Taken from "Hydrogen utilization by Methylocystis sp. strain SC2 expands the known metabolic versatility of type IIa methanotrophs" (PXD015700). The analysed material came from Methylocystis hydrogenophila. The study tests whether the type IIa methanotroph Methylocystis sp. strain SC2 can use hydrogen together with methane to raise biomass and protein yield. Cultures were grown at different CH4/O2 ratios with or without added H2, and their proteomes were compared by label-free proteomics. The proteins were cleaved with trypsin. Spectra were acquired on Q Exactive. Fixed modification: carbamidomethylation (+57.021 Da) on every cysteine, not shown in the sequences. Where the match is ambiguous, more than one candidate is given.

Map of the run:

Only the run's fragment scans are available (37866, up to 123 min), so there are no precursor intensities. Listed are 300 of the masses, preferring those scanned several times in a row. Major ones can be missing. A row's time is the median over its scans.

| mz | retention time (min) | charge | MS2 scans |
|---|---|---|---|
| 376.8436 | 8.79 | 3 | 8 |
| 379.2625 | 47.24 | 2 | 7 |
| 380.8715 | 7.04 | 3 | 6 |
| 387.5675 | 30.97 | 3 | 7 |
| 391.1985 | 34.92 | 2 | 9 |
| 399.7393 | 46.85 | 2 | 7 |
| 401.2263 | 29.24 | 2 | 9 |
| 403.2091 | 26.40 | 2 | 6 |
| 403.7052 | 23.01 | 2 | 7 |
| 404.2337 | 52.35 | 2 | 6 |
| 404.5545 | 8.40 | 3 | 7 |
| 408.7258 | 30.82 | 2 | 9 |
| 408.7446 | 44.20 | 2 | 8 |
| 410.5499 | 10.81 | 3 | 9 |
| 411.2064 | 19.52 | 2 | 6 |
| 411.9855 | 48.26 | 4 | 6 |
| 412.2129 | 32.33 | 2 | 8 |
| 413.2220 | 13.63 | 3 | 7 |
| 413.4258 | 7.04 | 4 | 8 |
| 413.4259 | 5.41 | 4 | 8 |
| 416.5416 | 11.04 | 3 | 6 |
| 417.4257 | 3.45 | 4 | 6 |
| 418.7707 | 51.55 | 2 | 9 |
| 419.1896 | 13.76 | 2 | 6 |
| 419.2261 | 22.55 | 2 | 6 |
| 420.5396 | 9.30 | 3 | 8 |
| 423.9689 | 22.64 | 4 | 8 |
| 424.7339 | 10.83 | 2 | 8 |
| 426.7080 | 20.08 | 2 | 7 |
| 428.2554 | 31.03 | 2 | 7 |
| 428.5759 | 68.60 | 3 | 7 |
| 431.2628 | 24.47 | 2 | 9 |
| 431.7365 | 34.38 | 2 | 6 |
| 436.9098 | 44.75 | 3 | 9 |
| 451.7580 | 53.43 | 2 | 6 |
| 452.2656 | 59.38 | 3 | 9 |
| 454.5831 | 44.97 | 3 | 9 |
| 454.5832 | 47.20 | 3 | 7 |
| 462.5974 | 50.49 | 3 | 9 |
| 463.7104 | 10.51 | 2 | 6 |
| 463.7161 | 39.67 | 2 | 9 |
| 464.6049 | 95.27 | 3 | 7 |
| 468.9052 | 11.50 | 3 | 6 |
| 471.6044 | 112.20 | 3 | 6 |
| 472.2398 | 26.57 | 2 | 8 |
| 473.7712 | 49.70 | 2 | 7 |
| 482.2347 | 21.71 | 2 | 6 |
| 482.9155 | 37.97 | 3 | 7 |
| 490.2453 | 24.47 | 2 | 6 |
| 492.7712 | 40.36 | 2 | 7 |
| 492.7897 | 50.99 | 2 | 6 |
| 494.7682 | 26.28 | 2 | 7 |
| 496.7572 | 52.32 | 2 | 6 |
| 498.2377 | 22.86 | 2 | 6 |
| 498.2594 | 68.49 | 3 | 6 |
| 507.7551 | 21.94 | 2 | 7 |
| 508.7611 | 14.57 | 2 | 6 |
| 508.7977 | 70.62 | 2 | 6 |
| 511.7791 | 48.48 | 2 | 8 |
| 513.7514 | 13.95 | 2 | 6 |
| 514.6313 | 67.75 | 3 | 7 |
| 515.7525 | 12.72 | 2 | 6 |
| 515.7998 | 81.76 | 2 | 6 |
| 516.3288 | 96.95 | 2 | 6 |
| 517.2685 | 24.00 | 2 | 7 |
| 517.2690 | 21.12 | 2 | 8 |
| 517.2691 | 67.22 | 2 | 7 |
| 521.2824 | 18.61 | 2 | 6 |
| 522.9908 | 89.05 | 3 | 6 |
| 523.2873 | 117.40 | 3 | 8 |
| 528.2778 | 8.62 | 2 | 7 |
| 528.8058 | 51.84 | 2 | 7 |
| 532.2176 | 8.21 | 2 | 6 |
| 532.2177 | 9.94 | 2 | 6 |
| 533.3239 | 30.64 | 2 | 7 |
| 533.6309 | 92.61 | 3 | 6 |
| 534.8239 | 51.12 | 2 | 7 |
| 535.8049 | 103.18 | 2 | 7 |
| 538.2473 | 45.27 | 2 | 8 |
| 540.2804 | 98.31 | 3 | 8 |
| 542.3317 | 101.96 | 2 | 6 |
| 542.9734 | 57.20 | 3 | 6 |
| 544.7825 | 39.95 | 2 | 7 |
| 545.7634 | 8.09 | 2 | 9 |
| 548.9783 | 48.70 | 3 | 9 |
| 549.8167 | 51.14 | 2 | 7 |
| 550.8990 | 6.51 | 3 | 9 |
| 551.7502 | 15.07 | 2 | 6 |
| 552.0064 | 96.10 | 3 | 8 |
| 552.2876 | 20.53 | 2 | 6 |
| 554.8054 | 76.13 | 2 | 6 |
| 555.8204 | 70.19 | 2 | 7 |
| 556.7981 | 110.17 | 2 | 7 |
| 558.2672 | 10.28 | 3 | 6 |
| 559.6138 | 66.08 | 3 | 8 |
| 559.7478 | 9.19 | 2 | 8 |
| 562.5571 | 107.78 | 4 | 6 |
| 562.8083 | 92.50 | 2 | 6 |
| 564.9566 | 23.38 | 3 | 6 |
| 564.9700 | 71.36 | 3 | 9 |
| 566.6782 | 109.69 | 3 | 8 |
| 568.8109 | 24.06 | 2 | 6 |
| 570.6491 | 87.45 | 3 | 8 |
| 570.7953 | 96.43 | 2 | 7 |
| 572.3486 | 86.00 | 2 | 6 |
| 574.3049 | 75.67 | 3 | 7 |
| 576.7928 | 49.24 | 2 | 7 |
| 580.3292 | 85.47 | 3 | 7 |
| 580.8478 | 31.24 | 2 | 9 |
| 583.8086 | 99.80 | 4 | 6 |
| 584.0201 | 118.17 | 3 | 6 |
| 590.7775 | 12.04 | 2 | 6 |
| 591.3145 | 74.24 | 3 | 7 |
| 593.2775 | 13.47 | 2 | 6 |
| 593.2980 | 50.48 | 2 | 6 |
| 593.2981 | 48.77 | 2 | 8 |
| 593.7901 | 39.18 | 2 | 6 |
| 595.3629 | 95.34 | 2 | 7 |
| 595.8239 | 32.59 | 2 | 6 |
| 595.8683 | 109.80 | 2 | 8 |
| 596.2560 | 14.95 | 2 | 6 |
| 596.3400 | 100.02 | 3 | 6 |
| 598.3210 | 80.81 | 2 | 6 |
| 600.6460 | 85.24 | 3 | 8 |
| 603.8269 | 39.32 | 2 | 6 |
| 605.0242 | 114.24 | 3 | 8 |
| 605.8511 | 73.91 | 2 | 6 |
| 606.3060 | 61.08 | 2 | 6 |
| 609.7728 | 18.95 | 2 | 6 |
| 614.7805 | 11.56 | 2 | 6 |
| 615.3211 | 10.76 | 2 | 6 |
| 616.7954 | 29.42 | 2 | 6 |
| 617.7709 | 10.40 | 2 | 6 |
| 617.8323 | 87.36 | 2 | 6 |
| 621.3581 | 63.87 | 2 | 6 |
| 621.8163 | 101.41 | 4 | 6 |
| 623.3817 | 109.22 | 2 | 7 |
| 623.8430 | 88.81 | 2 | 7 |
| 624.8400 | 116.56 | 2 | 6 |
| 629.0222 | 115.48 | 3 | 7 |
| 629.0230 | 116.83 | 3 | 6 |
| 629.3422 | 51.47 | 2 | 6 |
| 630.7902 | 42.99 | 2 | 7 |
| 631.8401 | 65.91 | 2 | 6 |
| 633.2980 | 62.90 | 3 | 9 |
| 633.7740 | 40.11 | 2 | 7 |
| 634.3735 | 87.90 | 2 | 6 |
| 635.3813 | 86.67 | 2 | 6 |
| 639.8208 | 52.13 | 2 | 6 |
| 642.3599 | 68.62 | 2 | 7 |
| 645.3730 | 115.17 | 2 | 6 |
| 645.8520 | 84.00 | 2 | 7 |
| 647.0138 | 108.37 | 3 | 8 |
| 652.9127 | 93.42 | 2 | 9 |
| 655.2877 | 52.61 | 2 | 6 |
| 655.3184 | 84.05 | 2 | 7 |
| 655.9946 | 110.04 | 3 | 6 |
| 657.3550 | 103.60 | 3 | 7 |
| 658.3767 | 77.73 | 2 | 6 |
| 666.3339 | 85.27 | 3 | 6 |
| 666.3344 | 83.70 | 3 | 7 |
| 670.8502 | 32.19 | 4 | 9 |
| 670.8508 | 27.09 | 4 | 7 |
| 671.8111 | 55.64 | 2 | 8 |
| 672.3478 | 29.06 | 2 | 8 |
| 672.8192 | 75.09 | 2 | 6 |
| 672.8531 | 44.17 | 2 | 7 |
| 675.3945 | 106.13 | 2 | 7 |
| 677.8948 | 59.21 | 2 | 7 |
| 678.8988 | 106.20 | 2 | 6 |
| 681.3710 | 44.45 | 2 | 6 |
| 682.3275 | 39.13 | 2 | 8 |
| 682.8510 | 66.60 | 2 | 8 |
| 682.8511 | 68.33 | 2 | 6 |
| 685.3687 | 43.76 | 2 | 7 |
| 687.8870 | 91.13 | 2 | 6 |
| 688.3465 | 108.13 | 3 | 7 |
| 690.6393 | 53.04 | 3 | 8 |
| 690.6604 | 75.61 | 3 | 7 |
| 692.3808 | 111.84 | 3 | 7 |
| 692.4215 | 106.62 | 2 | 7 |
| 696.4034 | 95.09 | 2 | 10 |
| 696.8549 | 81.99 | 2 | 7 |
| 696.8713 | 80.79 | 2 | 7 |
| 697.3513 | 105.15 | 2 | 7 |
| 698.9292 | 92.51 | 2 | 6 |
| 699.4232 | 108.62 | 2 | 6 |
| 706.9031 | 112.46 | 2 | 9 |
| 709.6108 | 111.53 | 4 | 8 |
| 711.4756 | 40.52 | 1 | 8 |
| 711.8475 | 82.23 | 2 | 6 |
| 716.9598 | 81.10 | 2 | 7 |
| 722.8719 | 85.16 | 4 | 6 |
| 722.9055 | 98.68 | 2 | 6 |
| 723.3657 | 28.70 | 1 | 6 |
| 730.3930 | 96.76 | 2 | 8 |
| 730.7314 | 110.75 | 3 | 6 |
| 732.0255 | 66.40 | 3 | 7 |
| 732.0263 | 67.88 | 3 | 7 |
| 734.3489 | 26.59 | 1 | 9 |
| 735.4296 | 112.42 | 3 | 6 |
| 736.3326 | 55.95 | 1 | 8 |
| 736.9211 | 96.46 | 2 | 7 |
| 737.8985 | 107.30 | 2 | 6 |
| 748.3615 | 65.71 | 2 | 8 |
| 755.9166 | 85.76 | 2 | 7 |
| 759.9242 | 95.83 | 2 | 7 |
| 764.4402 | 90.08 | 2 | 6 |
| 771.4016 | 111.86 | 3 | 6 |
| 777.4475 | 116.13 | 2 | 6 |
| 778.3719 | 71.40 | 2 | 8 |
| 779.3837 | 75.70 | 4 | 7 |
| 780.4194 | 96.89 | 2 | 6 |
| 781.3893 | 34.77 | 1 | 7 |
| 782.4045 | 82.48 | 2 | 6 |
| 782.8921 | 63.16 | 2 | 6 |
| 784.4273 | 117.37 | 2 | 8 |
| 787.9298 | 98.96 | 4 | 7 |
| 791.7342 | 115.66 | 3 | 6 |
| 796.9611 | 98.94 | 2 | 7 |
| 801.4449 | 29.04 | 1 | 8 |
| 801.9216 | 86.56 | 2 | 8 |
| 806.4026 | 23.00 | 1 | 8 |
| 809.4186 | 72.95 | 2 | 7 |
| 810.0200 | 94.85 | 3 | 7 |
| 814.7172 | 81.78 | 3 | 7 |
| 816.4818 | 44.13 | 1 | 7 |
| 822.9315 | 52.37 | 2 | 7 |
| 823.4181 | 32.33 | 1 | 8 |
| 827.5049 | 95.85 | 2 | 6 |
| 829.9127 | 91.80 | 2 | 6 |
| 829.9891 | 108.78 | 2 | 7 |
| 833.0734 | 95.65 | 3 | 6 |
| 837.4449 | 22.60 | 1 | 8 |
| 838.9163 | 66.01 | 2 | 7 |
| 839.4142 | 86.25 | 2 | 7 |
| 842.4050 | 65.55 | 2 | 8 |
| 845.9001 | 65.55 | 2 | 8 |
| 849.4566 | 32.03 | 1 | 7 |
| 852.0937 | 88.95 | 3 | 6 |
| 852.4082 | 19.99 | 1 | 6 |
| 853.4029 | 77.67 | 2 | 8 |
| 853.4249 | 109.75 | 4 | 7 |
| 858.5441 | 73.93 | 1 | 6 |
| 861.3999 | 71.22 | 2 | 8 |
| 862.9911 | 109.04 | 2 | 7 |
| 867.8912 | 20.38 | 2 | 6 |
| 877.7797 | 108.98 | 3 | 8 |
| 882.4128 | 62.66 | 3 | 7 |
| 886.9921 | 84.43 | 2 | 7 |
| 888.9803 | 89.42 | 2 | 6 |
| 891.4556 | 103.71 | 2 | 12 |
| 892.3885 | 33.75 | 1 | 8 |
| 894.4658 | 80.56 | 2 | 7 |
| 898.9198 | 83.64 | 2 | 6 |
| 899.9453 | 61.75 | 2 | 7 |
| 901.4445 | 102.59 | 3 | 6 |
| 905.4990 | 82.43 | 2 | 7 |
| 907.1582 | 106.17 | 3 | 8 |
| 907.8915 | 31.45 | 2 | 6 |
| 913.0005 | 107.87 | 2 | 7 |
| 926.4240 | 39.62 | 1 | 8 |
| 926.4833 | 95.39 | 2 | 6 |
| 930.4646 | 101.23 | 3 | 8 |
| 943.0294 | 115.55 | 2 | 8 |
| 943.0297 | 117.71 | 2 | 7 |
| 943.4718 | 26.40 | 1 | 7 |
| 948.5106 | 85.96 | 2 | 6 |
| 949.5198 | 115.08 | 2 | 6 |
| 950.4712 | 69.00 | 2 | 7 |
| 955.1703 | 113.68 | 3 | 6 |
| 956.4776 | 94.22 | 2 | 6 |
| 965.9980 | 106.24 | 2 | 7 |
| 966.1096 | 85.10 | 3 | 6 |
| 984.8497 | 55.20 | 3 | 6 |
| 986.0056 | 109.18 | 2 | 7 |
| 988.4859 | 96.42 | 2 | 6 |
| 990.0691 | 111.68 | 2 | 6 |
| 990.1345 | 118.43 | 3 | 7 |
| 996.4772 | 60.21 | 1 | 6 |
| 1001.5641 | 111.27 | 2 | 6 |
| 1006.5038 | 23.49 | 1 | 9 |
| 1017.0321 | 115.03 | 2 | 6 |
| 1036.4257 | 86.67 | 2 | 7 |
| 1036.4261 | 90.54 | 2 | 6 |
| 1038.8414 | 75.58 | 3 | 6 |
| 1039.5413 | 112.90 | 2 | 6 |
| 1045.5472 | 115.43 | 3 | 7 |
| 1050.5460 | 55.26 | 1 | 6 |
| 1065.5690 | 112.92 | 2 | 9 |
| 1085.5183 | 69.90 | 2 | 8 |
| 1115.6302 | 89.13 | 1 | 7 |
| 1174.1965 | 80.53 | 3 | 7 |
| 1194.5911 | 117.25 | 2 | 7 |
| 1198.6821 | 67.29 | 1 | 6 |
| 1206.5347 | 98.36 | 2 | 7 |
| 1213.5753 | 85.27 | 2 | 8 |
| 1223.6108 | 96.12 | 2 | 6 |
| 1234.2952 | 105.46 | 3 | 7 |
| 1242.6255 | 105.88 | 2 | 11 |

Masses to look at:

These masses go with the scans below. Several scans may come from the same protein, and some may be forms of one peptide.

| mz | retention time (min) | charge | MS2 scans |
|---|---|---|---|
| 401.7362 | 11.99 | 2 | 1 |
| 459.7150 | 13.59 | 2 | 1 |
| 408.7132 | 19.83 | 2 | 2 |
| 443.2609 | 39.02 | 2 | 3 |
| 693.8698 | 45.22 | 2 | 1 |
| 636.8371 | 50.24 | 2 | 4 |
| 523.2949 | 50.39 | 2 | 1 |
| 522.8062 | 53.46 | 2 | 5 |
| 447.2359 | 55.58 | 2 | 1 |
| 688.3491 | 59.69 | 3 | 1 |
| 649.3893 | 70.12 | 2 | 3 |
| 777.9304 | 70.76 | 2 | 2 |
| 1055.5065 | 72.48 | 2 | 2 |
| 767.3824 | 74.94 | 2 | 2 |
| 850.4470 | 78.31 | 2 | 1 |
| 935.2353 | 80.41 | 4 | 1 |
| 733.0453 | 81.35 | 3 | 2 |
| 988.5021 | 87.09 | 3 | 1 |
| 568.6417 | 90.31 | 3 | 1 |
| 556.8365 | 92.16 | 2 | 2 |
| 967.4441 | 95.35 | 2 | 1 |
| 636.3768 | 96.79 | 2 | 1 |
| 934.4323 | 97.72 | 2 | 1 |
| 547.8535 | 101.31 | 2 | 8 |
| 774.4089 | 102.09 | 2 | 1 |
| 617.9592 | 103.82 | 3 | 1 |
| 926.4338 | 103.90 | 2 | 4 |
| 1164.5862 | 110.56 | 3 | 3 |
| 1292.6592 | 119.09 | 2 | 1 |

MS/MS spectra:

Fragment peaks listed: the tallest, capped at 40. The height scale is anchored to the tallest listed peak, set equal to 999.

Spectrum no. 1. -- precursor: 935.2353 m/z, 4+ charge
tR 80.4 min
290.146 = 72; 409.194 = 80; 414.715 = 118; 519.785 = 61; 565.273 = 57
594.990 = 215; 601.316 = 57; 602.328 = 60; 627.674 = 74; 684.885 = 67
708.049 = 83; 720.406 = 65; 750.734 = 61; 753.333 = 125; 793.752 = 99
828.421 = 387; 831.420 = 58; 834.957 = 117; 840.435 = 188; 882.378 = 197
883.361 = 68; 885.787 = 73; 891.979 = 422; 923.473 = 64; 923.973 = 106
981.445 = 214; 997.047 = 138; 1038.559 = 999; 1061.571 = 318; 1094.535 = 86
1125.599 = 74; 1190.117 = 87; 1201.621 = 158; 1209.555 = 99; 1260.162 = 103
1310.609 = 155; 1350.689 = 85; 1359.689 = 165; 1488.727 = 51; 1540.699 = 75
Suggested sequence: RHDLPRPFHVLATQNPLEQEGTYPLPEAQLDR
Posterior probability: 0.90
Source protein: MoxR family ATPase (EHO51_06720, A0A3G8M394, Methylocystis rosea)
Annotated peaks:
y2	290.146
y5	602.328
y7	828.421
y7^2	414.715
y9	1038.559
y9^2	519.785
y10	1201.621
y10^2	601.316
y12	1359.689
y13	1488.727
b3	409.194
b11^2	684.885
b12^2	720.406
b14^2	834.957
b15^2	891.979
b15^3	594.990
b17^2	997.047
b18^2	1061.571
b18^3	708.049
b19^2	1125.599
b19^3	750.734
b20^2	1190.117
b20^3	793.752
b23^2	1350.689

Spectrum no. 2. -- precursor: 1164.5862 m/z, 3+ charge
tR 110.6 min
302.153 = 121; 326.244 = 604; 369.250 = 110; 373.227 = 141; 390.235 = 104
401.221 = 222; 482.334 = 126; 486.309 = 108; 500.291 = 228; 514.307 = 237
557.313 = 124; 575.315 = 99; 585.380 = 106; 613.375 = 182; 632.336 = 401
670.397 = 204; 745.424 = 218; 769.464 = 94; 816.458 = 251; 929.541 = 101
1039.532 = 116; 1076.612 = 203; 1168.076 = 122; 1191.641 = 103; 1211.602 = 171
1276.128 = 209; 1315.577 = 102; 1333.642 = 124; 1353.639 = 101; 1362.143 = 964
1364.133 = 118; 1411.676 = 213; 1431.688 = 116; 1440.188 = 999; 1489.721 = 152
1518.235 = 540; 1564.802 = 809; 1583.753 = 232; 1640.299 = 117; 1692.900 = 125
Suggested sequence: not identified

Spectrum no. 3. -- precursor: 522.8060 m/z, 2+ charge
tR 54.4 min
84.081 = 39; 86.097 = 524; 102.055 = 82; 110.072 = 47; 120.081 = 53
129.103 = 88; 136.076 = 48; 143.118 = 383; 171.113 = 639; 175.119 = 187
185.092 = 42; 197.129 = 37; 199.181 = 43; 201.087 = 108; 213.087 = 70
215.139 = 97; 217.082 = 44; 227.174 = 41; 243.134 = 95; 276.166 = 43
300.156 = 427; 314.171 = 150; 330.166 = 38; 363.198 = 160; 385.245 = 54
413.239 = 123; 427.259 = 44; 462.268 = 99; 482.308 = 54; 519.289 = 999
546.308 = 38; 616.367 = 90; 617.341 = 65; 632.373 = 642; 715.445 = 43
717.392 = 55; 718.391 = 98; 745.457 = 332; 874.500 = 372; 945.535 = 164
Suggested sequence: VAELLGVSTR
Posterior probability: 0.99
Source protein: Co-chaperone DjlA N-terminal domain-containing protein (LMG27198_14720, A0A9W6LRC6, Methylocystis echinoides)
Annotated peaks:
y1	175.119
y2	276.166
y3	363.198
y4	462.268
y5	519.289
y6	632.373
y7	745.457
y8	874.500
y9	945.535
b2	171.113
b3	300.156
b4	413.239
a2	143.118
a4	385.245
int. LL-CO	199.181
int. AE	201.087
int. EL-CO	215.139
int. LL	227.174
int. EL	243.134
int. AEL	314.171
imm(L/I)	86.097
imm(E)	102.055

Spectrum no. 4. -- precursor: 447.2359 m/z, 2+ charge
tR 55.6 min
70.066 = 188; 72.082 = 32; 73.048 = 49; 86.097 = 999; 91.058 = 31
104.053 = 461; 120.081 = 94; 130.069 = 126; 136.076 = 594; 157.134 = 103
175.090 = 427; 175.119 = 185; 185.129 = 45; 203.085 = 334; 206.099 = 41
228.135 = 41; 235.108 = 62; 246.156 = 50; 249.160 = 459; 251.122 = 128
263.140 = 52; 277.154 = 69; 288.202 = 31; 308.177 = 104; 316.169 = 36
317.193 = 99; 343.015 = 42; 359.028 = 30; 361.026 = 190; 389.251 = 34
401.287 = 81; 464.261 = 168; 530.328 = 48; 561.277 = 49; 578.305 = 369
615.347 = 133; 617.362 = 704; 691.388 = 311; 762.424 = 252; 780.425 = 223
Suggested sequence: MALNFAAR
Posterior probability: 0.99
Source protein: MoxR family ATPase (EHO51_06720, A0A3G8M394, Methylocystis rosea)
Annotated peaks:
y1	175.119
y2	246.156
y3	317.193
y4	464.261
y5	578.305
y6	691.388
y7	762.424
b2	203.085
b3	316.169
y5-NH3	561.277
a2	175.090
int. AL-CO	157.134
int. AL	185.129
int. LN	228.135
imm(L/I)	86.097
imm(M)	104.053
imm(F)	120.081

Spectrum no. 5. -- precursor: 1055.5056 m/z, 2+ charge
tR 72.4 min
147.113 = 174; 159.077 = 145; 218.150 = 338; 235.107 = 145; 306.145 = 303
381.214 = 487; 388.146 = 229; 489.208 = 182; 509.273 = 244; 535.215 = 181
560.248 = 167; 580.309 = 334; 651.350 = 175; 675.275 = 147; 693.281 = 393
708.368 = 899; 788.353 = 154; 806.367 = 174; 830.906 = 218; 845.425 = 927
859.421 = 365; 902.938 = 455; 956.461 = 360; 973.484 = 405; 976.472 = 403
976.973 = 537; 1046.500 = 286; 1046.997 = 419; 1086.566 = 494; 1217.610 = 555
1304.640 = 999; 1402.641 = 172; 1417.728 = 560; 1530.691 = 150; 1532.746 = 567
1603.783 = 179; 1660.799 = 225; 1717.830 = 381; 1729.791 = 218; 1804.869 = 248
Suggested sequence: unknown

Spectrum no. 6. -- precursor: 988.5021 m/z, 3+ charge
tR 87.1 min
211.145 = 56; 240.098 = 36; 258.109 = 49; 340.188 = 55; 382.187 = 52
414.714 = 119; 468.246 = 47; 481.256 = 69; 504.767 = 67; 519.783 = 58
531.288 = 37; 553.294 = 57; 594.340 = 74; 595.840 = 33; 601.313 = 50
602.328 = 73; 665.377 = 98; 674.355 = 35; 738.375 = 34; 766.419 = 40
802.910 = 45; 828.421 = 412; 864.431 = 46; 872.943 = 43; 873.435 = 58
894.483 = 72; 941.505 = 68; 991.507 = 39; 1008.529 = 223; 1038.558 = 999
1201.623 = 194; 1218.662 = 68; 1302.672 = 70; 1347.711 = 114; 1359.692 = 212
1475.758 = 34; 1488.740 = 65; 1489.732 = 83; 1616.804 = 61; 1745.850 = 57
Relative to scan 1, the neutral mass is about 774.43 Da lighter. Recurring here: scan 1's y7, y7^2, y9, y9^2, y10, y10^2, y12 and y13. Moved by the same mass, divided by the ion's charge: scan 1's b15^2 to 504.767 (b9^2 here), b18^2 to 674.355 (b12^2 here), b20^2 to 802.910 (b14^2 here).
Suggested sequence: PFHVLATQNPLEQEGTYPLPEAQLDR
Posterior probability: 0.99
Source protein: MoxR family ATPase (EHO51_06720, A0A3G8M394, Methylocystis rosea)
Annotated peaks:
y4	531.288
y5	602.328
y7	828.421
y7^2	414.714
y8	941.505
y9	1038.558
y9^2	519.783
y10	1201.623
y10^2	601.313
y11	1302.672
y12	1359.692
y13	1488.740
y14	1616.804
y15	1745.850
b3	382.187
b4	481.256
b5	594.340
b6	665.377
b7	766.419
b8	894.483
b9	1008.529
b9^2	504.767
b10^2	553.294
b11	1218.662
b12	1347.711
b12^2	674.355
b13	1475.758
b14^2	802.910
b9-NH3	991.507
b16-H2O^2	872.943
int. PL	211.145
int. EQ-H2O	240.098
int. EQ	258.109
int. PLE	340.188
int. PLEQ	468.246
y13 M+1	1489.732

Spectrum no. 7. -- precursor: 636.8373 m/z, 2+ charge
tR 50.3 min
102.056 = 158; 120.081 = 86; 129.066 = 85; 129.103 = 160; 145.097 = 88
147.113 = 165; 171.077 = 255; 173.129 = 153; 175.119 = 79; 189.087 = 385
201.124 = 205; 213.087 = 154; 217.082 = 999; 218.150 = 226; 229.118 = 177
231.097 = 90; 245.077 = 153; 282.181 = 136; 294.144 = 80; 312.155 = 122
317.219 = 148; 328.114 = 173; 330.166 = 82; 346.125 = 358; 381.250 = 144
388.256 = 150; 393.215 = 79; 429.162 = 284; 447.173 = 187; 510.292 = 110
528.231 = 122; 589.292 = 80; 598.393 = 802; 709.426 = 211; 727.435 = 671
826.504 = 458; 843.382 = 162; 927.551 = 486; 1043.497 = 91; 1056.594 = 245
Suggested sequence: TDETVEPLAVAK
Posterior probability: 0.99
Source protein: Electron transfer flavoprotein subunit beta (F7D13_09250, A0ABX6EHG5, Methylocystis rosea)
Annotated peaks:
y1	147.113
y2	218.150
y3	317.219
y4	388.256
y6	598.393
y7	727.435
y8	826.504
y9	927.551
y10	1056.594
b2	217.082
b3	346.125
b4	447.173
y1-H2O	129.103
y2-NH3	201.124
y7-H2O	709.426
b3-H2O	328.114
b4-H2O	429.162
b5-H2O	528.231
a2	189.087
int. ET-H2O	213.087
int. VE	229.118
int. ET	231.097
int. DE	245.077
int. PLA	282.181
int. ETV-H2O	312.155
int. ETV	330.166
int. PLAV	381.250
imm(E)	102.056

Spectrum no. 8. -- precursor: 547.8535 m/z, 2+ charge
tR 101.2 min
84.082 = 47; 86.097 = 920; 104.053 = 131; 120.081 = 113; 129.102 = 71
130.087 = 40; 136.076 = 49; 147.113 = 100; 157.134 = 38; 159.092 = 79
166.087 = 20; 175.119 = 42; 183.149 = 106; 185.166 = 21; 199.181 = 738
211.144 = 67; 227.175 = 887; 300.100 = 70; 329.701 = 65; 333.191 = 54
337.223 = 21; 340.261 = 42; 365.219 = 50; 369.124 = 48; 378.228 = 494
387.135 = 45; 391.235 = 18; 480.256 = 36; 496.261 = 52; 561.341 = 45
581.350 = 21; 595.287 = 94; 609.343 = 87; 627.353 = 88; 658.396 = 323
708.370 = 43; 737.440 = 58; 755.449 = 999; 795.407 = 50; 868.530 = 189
Suggested sequence: unidentified

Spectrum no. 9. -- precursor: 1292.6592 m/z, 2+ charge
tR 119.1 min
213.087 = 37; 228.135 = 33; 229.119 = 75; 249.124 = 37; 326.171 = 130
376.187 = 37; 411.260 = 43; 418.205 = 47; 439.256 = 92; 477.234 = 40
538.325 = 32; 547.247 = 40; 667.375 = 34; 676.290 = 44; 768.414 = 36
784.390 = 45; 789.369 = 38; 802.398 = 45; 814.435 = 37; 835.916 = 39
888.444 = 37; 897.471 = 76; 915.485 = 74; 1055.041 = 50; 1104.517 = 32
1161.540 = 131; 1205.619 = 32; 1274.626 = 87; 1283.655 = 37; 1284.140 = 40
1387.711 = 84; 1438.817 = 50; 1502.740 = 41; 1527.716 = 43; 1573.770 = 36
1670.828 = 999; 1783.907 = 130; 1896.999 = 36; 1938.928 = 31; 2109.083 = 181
Suggested sequence: VQFTPDLLPADILGSEVLEEGADR
Posterior probability: 0.75
Not ruled out: VQFTPDLLPADIIGSEVLEEGADR - 0.20
Mass alone cannot separate the I and L versions.
Source protein: MoxR family ATPase (EHO51_06720, A0A3G8M394, Methylocystis rosea)
Annotated peaks, assuming the first:
y4	418.205
y5	547.247
y6	676.290
y7	789.369
y8	888.444
y10	1104.517
y11	1161.540
y12	1274.626
y13	1387.711
y14	1502.740
y15	1573.770
y16	1670.828
y16^2	835.916
y17	1783.907
y18	1896.999
y20	2109.083
y20^2	1055.041
b2	228.135
b7-NH3	784.390
b8-NH3	897.471
parent-H2O^2	1283.655
parent-NH3^2	1284.140
int. PD	213.087
int. DL	229.119
int. FT	249.124
int. PDL	326.171
int. PDLL	439.256

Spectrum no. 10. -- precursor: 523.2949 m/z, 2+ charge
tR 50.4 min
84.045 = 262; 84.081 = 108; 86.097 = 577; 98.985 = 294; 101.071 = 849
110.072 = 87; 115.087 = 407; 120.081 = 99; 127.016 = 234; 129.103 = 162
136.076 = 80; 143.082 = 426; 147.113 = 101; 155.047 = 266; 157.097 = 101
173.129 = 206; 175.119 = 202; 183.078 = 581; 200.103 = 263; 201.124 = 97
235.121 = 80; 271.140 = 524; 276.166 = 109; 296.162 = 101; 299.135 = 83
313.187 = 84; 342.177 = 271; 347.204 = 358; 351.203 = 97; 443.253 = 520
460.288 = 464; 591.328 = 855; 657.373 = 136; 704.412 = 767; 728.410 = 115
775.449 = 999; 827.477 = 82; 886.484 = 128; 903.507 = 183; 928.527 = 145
Suggested sequence: AAQALMLATR
Posterior probability: 0.99
Source protein: MoxR family ATPase (EHO51_06720, A0A3G8M394, Methylocystis rosea)
Annotated peaks:
y1	175.119
y2	276.166
y3	347.204
y4	460.288
y5	591.328
y6	704.412
y7	775.449
y8	903.507
b2	143.082
b3	271.140
b4	342.177
y8-NH3	886.484
a2	115.087
int. AQ	200.103
int. QAL	313.187
imm(Q-NH3)	84.045
imm(L/I)	86.097
imm(Q)	101.071

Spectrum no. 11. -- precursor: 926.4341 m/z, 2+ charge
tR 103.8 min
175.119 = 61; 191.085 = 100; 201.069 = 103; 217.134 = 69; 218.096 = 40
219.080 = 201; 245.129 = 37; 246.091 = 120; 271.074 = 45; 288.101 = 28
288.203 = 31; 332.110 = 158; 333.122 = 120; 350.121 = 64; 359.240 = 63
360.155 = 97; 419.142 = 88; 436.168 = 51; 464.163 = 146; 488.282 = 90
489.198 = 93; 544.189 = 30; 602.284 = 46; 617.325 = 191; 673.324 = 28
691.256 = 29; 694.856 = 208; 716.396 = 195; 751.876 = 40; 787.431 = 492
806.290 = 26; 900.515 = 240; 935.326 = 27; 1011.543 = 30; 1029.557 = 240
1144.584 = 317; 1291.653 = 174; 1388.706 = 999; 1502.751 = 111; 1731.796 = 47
Suggested sequence: MSMNPFDEIAVEEALR
Posterior probability: 0.99
Source protein: Electron transfer flavoprotein subunit beta (F7D13_09250, A0ABX6EHG5, Methylocystis rosea)
Annotated peaks:
y1	175.119
y2	288.203
y3	359.240
y4	488.282
y5	617.325
y6	716.396
y7	787.431
y8	900.515
y9	1029.557
y10	1144.584
y11	1291.653
y12	1388.706
y12^2	694.856
y13	1502.751
y13^2	751.876
b2	219.080
b3	350.121
b4	464.163
y9-H2O	1011.543
b2-H2O	201.069
b3-H2O	332.110
b5-NH3	544.189
b6-NH3	691.256
b7-NH3	806.290
b8-NH3	935.326
a2	191.085
a4	436.168
int. PF-CO	217.134
int. MN-CO	218.096
int. PF	245.129
int. MN	246.091
int. SMN	333.122
int. PFD	360.155
int. PFDE	489.198
int. PFDEI	602.284
int. PFDEIA	673.324

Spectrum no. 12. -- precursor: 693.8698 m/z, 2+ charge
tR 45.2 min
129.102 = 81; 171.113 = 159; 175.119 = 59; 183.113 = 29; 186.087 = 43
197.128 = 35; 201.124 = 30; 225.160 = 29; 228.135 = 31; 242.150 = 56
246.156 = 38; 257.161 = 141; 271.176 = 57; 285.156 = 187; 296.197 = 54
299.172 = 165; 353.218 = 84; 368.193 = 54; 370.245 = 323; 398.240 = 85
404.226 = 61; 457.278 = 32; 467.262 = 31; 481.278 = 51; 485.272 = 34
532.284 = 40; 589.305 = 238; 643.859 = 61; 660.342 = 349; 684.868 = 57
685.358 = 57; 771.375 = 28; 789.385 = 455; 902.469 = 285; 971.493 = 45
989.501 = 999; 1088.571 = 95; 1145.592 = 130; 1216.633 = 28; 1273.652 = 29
Suggested sequence: LGAGVSLEAGQSAAR
Posterior probability: 0.99
Source protein: RidA family protein (F7D13_11995, A0ABX6EJ39, Methylocystis rosea)
Annotated peaks:
y1	175.119
y2	246.156
y4	404.226
y5	532.284
y6	589.305
y7	660.342
y8	789.385
y9	902.469
y10	989.501
y11	1088.571
y12	1145.592
y13	1216.633
y14	1273.652
b2	171.113
b3	242.150
b4	299.172
b5	398.240
b6	485.272
y8-H2O	771.375
y10-H2O	971.493
b6-H2O	467.262
a4	271.176
a5	370.245
a6	457.278
parent-H2O^2	684.868
parent-NH3^2	685.358
int. SL-H2O	183.113
int. GQ	186.087
int. SL	201.124
int. AGV	228.135
int. GAGV	285.156

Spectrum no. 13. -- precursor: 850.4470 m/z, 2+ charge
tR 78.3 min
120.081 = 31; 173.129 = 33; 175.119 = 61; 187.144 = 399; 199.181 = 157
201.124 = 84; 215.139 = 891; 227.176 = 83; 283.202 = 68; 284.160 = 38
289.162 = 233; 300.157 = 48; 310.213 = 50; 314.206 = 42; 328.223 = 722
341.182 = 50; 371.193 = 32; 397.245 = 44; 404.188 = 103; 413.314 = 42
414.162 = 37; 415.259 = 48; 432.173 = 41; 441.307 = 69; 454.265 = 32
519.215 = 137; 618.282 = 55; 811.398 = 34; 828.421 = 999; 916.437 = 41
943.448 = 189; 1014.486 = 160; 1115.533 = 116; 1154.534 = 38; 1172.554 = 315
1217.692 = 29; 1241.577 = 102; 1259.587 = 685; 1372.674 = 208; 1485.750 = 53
Suggested sequence: TLLISGTADPLVDDNR
Posterior probability: 0.99
Source protein: Alpha/beta hydrolase (F7D13_09020, A0ABX6EL54, Methylocystis rosea)
Annotated peaks:
y1	175.119
y2	289.162
y3	404.188
y4	519.215
y5	618.282
y7	828.421
y8	943.448
y9	1014.486
y10	1115.533
y11	1172.554
y12	1259.587
y13	1372.674
y14	1485.750
b2	215.139
b3	328.223
b4	441.307
y7-NH3	811.398
y11-H2O	1154.534
y12-H2O	1241.577
b3-H2O	310.213
a2	187.144
a4	413.314
int. IS-CO	173.129
int. LL-CO	199.181
int. IS	201.124
int. LL	227.176
int. LIS	314.206

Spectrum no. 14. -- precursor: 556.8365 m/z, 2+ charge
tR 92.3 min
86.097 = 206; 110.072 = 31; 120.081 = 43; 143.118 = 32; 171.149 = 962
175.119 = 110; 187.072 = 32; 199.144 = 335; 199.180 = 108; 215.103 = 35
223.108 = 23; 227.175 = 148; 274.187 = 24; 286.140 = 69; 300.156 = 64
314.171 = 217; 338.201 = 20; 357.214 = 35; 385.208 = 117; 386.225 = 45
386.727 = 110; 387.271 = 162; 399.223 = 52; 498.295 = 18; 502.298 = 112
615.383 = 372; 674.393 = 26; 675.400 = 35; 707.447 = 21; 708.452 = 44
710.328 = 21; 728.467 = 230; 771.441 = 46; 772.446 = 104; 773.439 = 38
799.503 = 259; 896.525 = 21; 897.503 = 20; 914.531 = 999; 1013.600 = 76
Suggested sequence: VVDAILDLVR
Posterior probability: 0.99
Source protein: MoxR family ATPase (EHO51_06720, A0A3G8M394, Methylocystis rosea)
Annotated peaks:
y1	175.119
y2	274.187
y3	387.271
y4	502.298
y5	615.383
y6	728.467
y7	799.503
y8	914.531
y9	1013.600
b2	199.144
b3	314.171
b4	385.208
b5	498.295
y8-H2O	896.525
y8-NH3	897.503
a2	171.149
a4	357.214
int. DA	187.072
int. IL-CO	199.180
int. VD	215.103
int. IL	227.175
int. VDA	286.140
int. DAI	300.156
int. VDAI	399.223
imm(L/I)	86.097

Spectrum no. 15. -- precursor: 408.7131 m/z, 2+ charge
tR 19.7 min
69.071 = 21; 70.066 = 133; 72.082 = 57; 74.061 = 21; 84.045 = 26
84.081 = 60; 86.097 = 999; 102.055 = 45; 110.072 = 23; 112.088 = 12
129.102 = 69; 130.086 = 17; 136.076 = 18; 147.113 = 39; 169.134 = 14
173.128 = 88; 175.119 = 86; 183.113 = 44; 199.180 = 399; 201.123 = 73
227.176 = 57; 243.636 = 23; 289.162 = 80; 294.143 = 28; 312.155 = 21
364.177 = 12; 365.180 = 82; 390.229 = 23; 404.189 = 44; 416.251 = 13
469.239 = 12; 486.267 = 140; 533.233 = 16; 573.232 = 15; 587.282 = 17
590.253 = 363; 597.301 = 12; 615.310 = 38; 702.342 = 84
Suggested sequence: LIGEDGGR
Posterior probability: 0.85
Not ruled out: other - 0.15
Source protein: Cytochrome c domain-containing protein (LMG27198_18900, A0A9W6GTZ5, Methylocystis echinoides)
Annotated peaks:
y1	175.119
y3	289.162
y4	404.189
y5	533.233
y6	590.253
b2	227.176
y6-NH3	573.232
a2	199.180
imm(E-H2O)	84.045
imm(L/I)	86.097
imm(E)	102.055
imm(R-NH3)	112.088

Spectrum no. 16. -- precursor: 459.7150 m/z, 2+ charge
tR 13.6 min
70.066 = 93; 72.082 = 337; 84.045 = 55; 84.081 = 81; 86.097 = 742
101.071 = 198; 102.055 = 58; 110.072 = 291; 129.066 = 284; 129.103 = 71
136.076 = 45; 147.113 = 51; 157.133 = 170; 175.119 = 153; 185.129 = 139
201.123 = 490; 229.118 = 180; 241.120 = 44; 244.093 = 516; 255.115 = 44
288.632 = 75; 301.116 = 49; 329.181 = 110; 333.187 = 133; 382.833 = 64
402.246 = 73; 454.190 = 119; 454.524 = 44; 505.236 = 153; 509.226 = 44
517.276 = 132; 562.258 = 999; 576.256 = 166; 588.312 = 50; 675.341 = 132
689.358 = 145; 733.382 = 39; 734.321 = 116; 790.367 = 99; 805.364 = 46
Suggested sequence: GADIGGDASR
Posterior probability: 0.99
Source protein: a variant or close relative of Alpha/beta hydrolase (F7D13_09020, A0ABX6EL54, Methylocystis rosea)
Annotated peaks:
y1	175.119
y3	333.187
y5	505.236
y6	562.258
y7	675.341
y8	790.367
b2	129.066
b3	244.093
a2	101.071
int. DI-CO	201.123
int. DI	229.118
int. GGDA	301.116
imm(L/I)	86.097

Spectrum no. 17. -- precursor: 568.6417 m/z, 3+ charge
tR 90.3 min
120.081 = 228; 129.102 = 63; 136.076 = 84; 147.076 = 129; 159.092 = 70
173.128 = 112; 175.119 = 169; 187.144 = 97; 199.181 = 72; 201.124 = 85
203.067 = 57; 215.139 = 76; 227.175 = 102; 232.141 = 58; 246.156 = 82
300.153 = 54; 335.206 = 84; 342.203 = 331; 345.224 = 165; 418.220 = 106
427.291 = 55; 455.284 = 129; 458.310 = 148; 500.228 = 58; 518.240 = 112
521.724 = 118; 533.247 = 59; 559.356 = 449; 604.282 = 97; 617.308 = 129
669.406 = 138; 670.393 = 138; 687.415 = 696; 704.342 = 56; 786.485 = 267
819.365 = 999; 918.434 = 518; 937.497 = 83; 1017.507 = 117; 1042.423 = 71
Suggested sequence: REMTVSDVVQTLVAR
Posterior probability: 0.99
Source protein: MoxR family ATPase (EHO51_06720, A0A3G8M394, Methylocystis rosea)
Annotated peaks:
y1	175.119
y2	246.156
y3	345.224
y4	458.310
y5	559.356
y6	687.415
y7	786.485
b4	518.240
b5	617.308
b6	704.342
b7	819.365
b8	918.434
b9	1017.507
y6-H2O	669.406
y6-NH3	670.393
y6-H2O^2	335.206
b4-H2O	500.228
b5-H2O^2	300.153
int. TV-CO	173.128
int. TL-CO	187.144
int. TV	201.124
int. SD	203.067
int. TL	215.139

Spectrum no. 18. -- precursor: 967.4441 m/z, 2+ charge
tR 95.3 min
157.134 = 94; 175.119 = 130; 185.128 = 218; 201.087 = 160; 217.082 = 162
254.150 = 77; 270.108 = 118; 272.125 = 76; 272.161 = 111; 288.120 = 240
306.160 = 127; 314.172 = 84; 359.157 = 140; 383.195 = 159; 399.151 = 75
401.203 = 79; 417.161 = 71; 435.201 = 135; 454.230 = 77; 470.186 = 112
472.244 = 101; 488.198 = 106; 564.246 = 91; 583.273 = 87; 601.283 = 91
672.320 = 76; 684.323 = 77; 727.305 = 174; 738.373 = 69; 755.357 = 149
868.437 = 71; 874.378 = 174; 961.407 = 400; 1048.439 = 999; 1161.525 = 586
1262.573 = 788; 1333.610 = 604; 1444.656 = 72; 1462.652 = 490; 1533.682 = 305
Suggested sequence: LASEAEATLSSFYEEMR
Posterior probability: 0.99
Source protein: Fe-S cluster assembly protein SufD (sufD, A0ABX6EGR7, Methylocystis rosea)
Annotated peaks:
y1	175.119
y2	306.160
y3	435.201
y4	564.246
y5	727.305
y6	874.378
y7	961.407
y8	1048.439
y9	1161.525
y10	1262.573
y11	1333.610
y12	1462.652
y13	1533.682
b2	185.128
b3	272.161
b4	401.203
b5	472.244
b6	601.283
b7	672.320
b3-H2O	254.150
b4-H2O	383.195
b5-H2O	454.230
b6-H2O	583.273
b8-H2O	755.357
b9-H2O	868.437
a2	157.134
int. EA	201.087
int. SE	217.082
int. ASE-H2O	270.108
int. AEA	272.125
int. ASE	288.120
int. ASEA	359.157
int. SEAE	417.161

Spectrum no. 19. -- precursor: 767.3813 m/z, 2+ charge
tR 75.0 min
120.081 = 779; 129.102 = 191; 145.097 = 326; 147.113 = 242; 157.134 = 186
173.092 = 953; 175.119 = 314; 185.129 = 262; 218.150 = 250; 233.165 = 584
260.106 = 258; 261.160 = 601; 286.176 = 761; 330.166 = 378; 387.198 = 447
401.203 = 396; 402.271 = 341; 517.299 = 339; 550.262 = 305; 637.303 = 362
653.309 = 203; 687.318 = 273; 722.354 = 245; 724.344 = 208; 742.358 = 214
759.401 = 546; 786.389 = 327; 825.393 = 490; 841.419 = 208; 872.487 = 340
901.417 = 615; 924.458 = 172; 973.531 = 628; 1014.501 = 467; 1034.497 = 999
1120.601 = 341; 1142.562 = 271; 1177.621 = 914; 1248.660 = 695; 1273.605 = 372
Suggested sequence: FLMQIDVHYPDR
Posterior probability: 0.99
Source protein: MoxR family ATPase (EHO51_06720, A0A3G8M394, Methylocystis rosea)
Annotated peaks:
y1	175.119
y3	387.198
y4	550.262
y5	687.318
y6	786.389
y7	901.417
y8	1014.501
y9	1142.562
y10	1273.605
y10^2	637.303
b2	261.160
a2	233.165
imm(F)	120.081

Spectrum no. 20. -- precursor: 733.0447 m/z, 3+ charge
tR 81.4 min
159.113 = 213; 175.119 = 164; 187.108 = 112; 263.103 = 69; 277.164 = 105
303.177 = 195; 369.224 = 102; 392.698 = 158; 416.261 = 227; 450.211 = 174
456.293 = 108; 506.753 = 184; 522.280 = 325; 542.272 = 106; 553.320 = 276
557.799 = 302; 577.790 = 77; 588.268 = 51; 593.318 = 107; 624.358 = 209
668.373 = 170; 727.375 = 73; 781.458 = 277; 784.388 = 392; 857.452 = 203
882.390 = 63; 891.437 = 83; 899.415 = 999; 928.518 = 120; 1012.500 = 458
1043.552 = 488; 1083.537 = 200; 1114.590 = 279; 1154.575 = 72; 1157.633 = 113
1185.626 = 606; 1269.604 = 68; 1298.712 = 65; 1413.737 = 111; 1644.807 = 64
Suggested sequence: unknown

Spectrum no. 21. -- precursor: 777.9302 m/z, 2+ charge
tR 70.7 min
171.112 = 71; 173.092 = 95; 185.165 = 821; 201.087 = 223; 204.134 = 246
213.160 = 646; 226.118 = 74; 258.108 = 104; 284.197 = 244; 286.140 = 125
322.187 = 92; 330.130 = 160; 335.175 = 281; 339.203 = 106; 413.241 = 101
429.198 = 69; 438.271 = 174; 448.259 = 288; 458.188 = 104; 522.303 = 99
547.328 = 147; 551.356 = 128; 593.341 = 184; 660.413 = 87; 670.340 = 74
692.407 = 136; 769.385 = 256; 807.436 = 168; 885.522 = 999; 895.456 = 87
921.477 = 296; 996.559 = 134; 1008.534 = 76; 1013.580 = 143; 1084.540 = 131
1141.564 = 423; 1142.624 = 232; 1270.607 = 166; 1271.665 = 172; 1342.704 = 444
Suggested sequence: IVAEEQPQLVIMGK
Posterior probability: 0.99
Source protein: Electron transfer flavoprotein subunit beta (F7D13_09250, A0ABX6EHG5, Methylocystis rosea)
Annotated peaks:
y2	204.134
y3	335.175
y4	448.259
y5	547.328
y6	660.413
y8	885.522
y9	1013.580
y10	1142.624
y11	1271.665
y12	1342.704
b2	213.160
b3	284.197
b4	413.241
b6	670.340
b8	895.456
b9	1008.534
y9-NH3	996.559
a2	185.165
int. VA	171.112
int. AE-CO	173.092
int. AE	201.087
int. QP	226.118
int. EQ	258.108
int. AEE	330.130
int. PQL	339.203
int. VAEE	429.198
int. PQLV	438.271
int. AEEQ	458.188
int. PQLVI	551.356
Apparently also in the isolation window: ADVEGYNDVATVFR/2 at m/z 778.37, with b3 286.140, y2 322.187, y4 522.303, y5 593.341, y6 692.407, y7 807.436, y8 921.477, y9 1084.540, y10 1141.564, y11 1270.607

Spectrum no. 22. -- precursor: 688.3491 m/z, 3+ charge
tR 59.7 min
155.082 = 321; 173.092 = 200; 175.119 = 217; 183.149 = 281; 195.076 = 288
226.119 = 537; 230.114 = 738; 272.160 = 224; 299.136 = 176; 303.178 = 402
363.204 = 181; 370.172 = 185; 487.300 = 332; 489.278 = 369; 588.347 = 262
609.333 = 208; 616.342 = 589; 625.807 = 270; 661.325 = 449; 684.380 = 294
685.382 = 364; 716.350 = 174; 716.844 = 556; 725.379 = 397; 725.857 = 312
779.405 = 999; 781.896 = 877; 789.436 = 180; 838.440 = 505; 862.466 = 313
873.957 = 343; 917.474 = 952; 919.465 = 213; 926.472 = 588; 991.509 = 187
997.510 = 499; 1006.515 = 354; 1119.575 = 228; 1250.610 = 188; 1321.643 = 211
Suggested sequence: TQSALLQAMQEHHVS[Formyl]VAGK
Posterior probability: 0.80
Not ruled out: other - 0.20
Source protein: MoxR family ATPase (EHO51_06720, A0A3G8M394, Methylocystis rosea), if the peptide is right
Annotated peaks:
y6	588.347
y7^2	363.204
y8	862.466
y9	991.509
y10	1119.575
y11	1250.610
y11^2	625.807
y12	1321.643
y12^2	661.325
y14^2	781.896
y15^2	838.440
y16^2	873.957
y17^2	917.474
b2	230.114
y13-H2O^2	716.350
y13-NH3^2	716.844
b3-H2O	299.136
b4-H2O	370.172
int. SAL	272.160

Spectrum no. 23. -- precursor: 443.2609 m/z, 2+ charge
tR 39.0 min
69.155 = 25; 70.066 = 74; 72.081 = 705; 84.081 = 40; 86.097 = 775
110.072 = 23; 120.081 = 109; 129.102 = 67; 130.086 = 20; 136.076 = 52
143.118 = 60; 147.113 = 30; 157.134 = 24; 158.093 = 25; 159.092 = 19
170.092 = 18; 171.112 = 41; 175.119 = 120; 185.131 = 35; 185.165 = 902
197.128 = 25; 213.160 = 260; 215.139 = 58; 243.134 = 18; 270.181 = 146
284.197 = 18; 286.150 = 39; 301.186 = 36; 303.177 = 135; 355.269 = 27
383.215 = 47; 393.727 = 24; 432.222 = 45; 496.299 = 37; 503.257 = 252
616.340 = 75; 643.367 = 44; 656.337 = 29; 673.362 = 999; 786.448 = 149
Suggested sequence: VLGLAEQR
Posterior probability: 0.99
Source protein: MoxR family ATPase (EHO51_06720, A0A3G8M394, Methylocystis rosea)
Annotated peaks:
y1	175.119
y2	303.177
y3	432.222
y4	503.257
y5	616.340
y6	673.362
y7	786.448
y7^2	393.727
b2	213.160
b3	270.181
y1-NH3	158.093
y2-NH3	286.150
y6-NH3	656.337
a2	185.165
int. LG-CO	143.118
int. LA-CO	157.134
int. LG	171.112
int. LA	185.131
int. LGL	284.197
imm(V)	72.081
imm(L/I)	86.097

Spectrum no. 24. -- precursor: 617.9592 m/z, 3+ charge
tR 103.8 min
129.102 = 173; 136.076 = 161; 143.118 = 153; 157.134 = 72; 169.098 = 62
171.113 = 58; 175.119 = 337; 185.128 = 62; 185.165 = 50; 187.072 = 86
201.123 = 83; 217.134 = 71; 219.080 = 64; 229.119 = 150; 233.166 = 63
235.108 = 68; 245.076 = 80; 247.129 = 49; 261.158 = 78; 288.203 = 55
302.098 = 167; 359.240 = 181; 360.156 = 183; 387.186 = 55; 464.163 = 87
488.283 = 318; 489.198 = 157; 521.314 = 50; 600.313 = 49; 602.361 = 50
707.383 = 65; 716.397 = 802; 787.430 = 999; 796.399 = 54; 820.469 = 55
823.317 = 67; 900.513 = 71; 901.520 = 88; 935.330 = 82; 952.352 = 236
The same neutral mass as scan 11, in a different charge state and at about the same time. Recurring here: that scan's b4, y1, y2, y3, y4, y6, y7 and y8.
Suggested sequence: MSMNPFDEIAVEEALR
Posterior probability: 0.99
Source protein: Electron transfer flavoprotein subunit beta (F7D13_09250, A0ABX6EHG5, Methylocystis rosea)
Annotated peaks:
y1	175.119
y2	288.203
y3	359.240
y4	488.283
y6	716.397
y7	787.430
y8	900.513
b2	219.080
b4	464.163
b7	823.317
b8	952.352
b8-NH3	935.330
int. AV-CO	143.118
int. IA-CO	157.134
int. AV	171.113
int. IA	185.128
int. VE-CO	201.123
int. VE	229.119
int. DE	245.076
int. PFD	360.156
int. PFDE	489.198

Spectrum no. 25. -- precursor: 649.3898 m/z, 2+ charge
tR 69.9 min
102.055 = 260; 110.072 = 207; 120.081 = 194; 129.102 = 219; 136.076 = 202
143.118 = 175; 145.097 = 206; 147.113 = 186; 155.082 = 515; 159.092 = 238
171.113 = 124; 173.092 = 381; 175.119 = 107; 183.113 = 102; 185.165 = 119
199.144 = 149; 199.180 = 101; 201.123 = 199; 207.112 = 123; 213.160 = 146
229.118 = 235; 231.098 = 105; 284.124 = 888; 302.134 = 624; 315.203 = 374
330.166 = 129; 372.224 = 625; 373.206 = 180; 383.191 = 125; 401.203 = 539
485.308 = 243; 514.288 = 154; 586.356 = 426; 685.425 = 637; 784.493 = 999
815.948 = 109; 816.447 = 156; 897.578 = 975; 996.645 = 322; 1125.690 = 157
Suggested sequence: ATEVIVVTIGPAK
Posterior probability: 0.99
Source protein: Electron transfer flavoprotein subunit beta (F7D13_09250, A0ABX6EHG5, Methylocystis rosea)
Annotated peaks:
y1	147.113
y3	315.203
y4	372.224
y5	485.308
y6	586.356
y7	685.425
y8	784.493
y9	897.578
y10	996.645
y11	1125.690
b2	173.092
b3	302.134
b4	401.203
b5	514.288
y1-H2O	129.102
y2-NH3	201.123
b2-H2O	155.082
b3-H2O	284.124
b4-H2O	383.191
a2	145.097
a4	373.206
int. IG-CO	143.118
int. IG	171.113
int. VI-CO	185.165
int. VV	199.144
int. VI	213.160
int. EV	229.118
int. TE	231.098
int. TEV	330.166
imm(E)	102.055

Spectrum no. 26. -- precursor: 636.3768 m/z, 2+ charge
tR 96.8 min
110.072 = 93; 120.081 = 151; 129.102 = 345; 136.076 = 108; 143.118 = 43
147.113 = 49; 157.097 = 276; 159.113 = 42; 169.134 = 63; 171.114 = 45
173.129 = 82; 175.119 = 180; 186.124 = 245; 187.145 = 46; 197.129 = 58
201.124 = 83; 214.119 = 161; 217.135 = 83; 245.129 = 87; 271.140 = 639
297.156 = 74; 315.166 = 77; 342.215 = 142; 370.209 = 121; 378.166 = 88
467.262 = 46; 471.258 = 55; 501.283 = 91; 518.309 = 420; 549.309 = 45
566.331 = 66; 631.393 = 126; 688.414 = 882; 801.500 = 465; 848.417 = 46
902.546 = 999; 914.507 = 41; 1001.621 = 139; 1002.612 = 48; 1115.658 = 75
Suggested sequence: GVNVTLGLPFVR
Posterior probability: 0.99
Source protein: 4-hydroxythreonine-4-phosphate dehydrogenase (pdxA, A0ABX6EIH2, Methylocystis rosea)
Annotated peaks:
y1	175.119
y4	518.309
y5	631.393
y6	688.414
y7	801.500
y8	902.546
y9	1001.621
y10	1115.658
b2	157.097
b3	271.140
b4	370.209
b5	471.258
y4-NH3	501.283
b6-H2O	566.331
a2	129.102
a4	342.215
int. LG-CO	143.118
int. LG	171.114
int. VT-CO	173.129
int. VN-CO	186.124
int. VT	201.124
int. VN	214.119
int. PF-CO	217.135
int. PF	245.129
int. NVT-H2O	297.156
int. NVT	315.166
imm(F)	120.081

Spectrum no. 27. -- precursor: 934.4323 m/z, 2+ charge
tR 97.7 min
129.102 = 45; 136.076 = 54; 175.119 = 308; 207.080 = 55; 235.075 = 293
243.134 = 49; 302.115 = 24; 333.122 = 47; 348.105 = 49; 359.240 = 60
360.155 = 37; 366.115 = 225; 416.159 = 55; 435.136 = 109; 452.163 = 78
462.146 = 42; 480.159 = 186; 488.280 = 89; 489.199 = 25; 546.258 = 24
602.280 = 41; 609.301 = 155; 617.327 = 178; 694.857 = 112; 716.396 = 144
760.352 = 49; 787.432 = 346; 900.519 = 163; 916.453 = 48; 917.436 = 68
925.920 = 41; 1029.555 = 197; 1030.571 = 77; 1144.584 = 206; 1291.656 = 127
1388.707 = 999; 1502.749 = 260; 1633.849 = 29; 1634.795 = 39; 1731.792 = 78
Against scan 24, the neutral mass is about 15.99 Da heavier. Recurring here: scan 24's y1, y3, y4, y6, y7 and y8. Shifted by that mass: scan 24's b2 to 235.075, b4 to 480.159.
Suggested sequence: M[Oxidation]SMNPFDEIAVEEALR
Posterior probability: 0.95
Not ruled out: MSM[Oxidation]NPFDEIAVEEALR - 0.05
Same sequence; the site is what is uncertain.
Source protein: Electron transfer flavoprotein subunit beta (F7D13_09250, A0ABX6EHG5, Methylocystis rosea)
Annotated peaks, assuming the first:
y1	175.119
y3	359.240
y4	488.280
y5	617.327
y6	716.396
y7	787.432
y8	900.519
y9	1029.555
y10	1144.584
y11	1291.656
y12	1388.707
y12^2	694.857
y13	1502.749
b2	235.075
b3	366.115
b4	480.159
b3-CH4SO	302.115
b3-H2O	348.105
b4-CH4SO	416.159
b4-H2O	462.146
a2	207.080
a4	452.163
parent-NH3^2	925.920
int. EI	243.134
int. SMN	333.122
int. PFD	360.155
int. PFDE	489.199
int. PFDEI	602.280

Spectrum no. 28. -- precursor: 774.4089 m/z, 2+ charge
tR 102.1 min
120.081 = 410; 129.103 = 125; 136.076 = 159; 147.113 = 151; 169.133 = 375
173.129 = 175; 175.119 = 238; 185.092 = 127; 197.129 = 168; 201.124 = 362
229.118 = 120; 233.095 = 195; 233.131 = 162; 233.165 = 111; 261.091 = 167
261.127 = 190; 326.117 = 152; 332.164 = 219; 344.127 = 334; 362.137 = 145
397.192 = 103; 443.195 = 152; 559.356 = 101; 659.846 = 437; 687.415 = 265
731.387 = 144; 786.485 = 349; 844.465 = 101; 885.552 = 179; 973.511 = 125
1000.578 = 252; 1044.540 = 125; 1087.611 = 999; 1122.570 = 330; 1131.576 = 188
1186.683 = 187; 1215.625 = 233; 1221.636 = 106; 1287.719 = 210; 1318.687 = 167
Relative to scan 17, the neutral mass is about 156.10 Da lighter. Shared peaks include that scan's y1, y5, y6 and y7. Shifted by that mass: scan 17's b4 to 362.137 (b3 here).
Suggested sequence: EMTVSDVVQTLVAR
Posterior probability: 0.99
Source protein: MoxR family ATPase (EHO51_06720, A0A3G8M394, Methylocystis rosea)
Annotated peaks:
y1	175.119
y5	559.356
y6	687.415
y7	786.485
y8	885.552
y9	1000.578
y10	1087.611
y11	1186.683
y12	1287.719
b2	261.091
b3	362.137
b3-H2O	344.127
b4-H2O	443.195
a2	233.095
int. TV-CO	173.129
int. TV	201.124
int. MTV	332.164

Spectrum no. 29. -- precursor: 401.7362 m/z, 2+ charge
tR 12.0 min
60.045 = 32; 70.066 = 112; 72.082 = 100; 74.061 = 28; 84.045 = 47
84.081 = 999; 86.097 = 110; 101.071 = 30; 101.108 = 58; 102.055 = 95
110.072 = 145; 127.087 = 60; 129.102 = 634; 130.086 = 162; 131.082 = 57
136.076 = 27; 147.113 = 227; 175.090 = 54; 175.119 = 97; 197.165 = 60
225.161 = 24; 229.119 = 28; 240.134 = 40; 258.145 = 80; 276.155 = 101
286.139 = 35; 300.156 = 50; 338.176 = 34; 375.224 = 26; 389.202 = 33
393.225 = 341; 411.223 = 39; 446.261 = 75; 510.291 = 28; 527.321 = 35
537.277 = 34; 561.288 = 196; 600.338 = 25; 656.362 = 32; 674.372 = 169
Suggested sequence: KIAVDEK
Posterior probability: 0.95
Source protein: KilA-N domain-containing protein (LMG27198_16120, A0A9W6GTH9, Methylocystis echinoides)
Annotated peaks:
y1	147.113
y2	276.155
y5	561.288
y6	674.372
b5	527.321
b6	656.362
y1-H2O	129.102
y1-NH3	130.086
y2-H2O	258.145
b2-NH3	225.161
b5-NH3	510.291
a1	101.108
parent-NH3^2	393.225
int. AVD	286.139
imm(V)	72.082
imm(E-H2O)	84.045
imm(K-NH3)	84.081
imm(L/I)	86.097
imm(E)	102.055

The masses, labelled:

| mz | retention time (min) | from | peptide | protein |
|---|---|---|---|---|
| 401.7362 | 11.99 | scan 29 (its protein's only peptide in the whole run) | KIAVDEK | KilA-N domain-containing protein (A0A9W6GTH9) (rests on one peptide) |
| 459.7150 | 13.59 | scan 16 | GADIGGDASR | a variant or close relative of Alpha/beta hydrolase (A0ABX6EL54) |
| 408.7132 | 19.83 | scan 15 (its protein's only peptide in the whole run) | LIGEDGGR | Cytochrome c domain-containing protein (A0A9W6GTZ5) (rests on one peptide) |
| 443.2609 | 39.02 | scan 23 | VLGLAEQR | MoxR family ATPase (A0A3G8M394) |
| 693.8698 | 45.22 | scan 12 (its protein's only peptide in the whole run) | LGAGVSLEAGQSAAR | RidA family protein (A0ABX6EJ39) (rests on one peptide) |
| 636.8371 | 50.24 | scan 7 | TDETVEPLAVAK | Electron transfer flavoprotein subunit beta (A0ABX6EHG5) |
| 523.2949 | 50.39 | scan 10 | AAQALMLATR | MoxR family ATPase (A0A3G8M394) |
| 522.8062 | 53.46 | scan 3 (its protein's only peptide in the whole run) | VAELLGVSTR | Co-chaperone DjlA N-terminal domain-containing protein (A0A9W6LRC6) (rests on one peptide) |
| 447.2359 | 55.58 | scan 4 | MALNFAAR | MoxR family ATPase (A0A3G8M394) |
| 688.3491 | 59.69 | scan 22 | TQSALLQAMQEHHVS[Formyl]VAGK (uncertain) | MoxR family ATPase (A0A3G8M394), if the peptide is right |
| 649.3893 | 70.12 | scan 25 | ATEVIVVTIGPAK | Electron transfer flavoprotein subunit beta (A0ABX6EHG5) |
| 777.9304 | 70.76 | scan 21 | IVAEEQPQLVIMGK | Electron transfer flavoprotein subunit beta (A0ABX6EHG5) |
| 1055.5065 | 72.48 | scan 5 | no label | - |
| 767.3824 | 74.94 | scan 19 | FLMQIDVHYPDR | MoxR family ATPase (A0A3G8M394) |
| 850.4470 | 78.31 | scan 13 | TLLISGTADPLVDDNR | Alpha/beta hydrolase (A0ABX6EL54) |
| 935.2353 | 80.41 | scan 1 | RHDLPRPFHVLATQNPLEQEGTYPLPEAQLDR | MoxR family ATPase (A0A3G8M394) |
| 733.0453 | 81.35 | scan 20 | no label | - |
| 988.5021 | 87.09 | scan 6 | PFHVLATQNPLEQEGTYPLPEAQLDR | MoxR family ATPase (A0A3G8M394) |
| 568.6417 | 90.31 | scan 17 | REMTVSDVVQTLVAR | MoxR family ATPase (A0A3G8M394) |
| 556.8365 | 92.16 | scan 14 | VVDAILDLVR | MoxR family ATPase (A0A3G8M394) |
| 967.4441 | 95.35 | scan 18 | LASEAEATLSSFYEEMR | sufD |
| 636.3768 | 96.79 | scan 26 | GVNVTLGLPFVR | pdxA |
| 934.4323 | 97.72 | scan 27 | M[Oxidation]SMNPFDEIAVEEALR (site uncertain) | Electron transfer flavoprotein subunit beta (A0ABX6EHG5) |
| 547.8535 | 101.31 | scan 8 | no label | - |
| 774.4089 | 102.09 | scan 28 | EMTVSDVVQTLVAR | MoxR family ATPase (A0A3G8M394) |
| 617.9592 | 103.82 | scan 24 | MSMNPFDEIAVEEALR | Electron transfer flavoprotein subunit beta (A0ABX6EHG5) |
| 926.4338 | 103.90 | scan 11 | MSMNPFDEIAVEEALR | Electron transfer flavoprotein subunit beta (A0ABX6EHG5) |
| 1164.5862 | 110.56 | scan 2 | no label | - |
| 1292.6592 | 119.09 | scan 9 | VQFTPDLLPADILGSEVLEEGADR (I or L uncertain) | MoxR family ATPase (A0A3G8M394) |

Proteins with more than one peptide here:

- Scans 1, 4, 6, 9, 10, 14, 17, 19, 23 and 28: 10 peptides of MoxR family ATPase (EHO51_06720, A0A3G8M394, Methylocystis rosea). These scans cover residues 77-108, 155-198, 241-250, 273-282 and 310-332 of its 334 residues. Scan 22 may belong here too.
- Scans 7, 11, 21, 24, 25 and 27: 4 peptides of Electron transfer flavoprotein subunit beta (F7D13_09250, A0ABX6EHG5, Methylocystis rosea). These scans cover residues 33-48, 55-67, 88-99 and 104-117 of its 248 residues.
- Scans 13 and 16: 2 peptides of Alpha/beta hydrolase (F7D13_09020, A0ABX6EL54, Methylocystis rosea) or of its close relatives.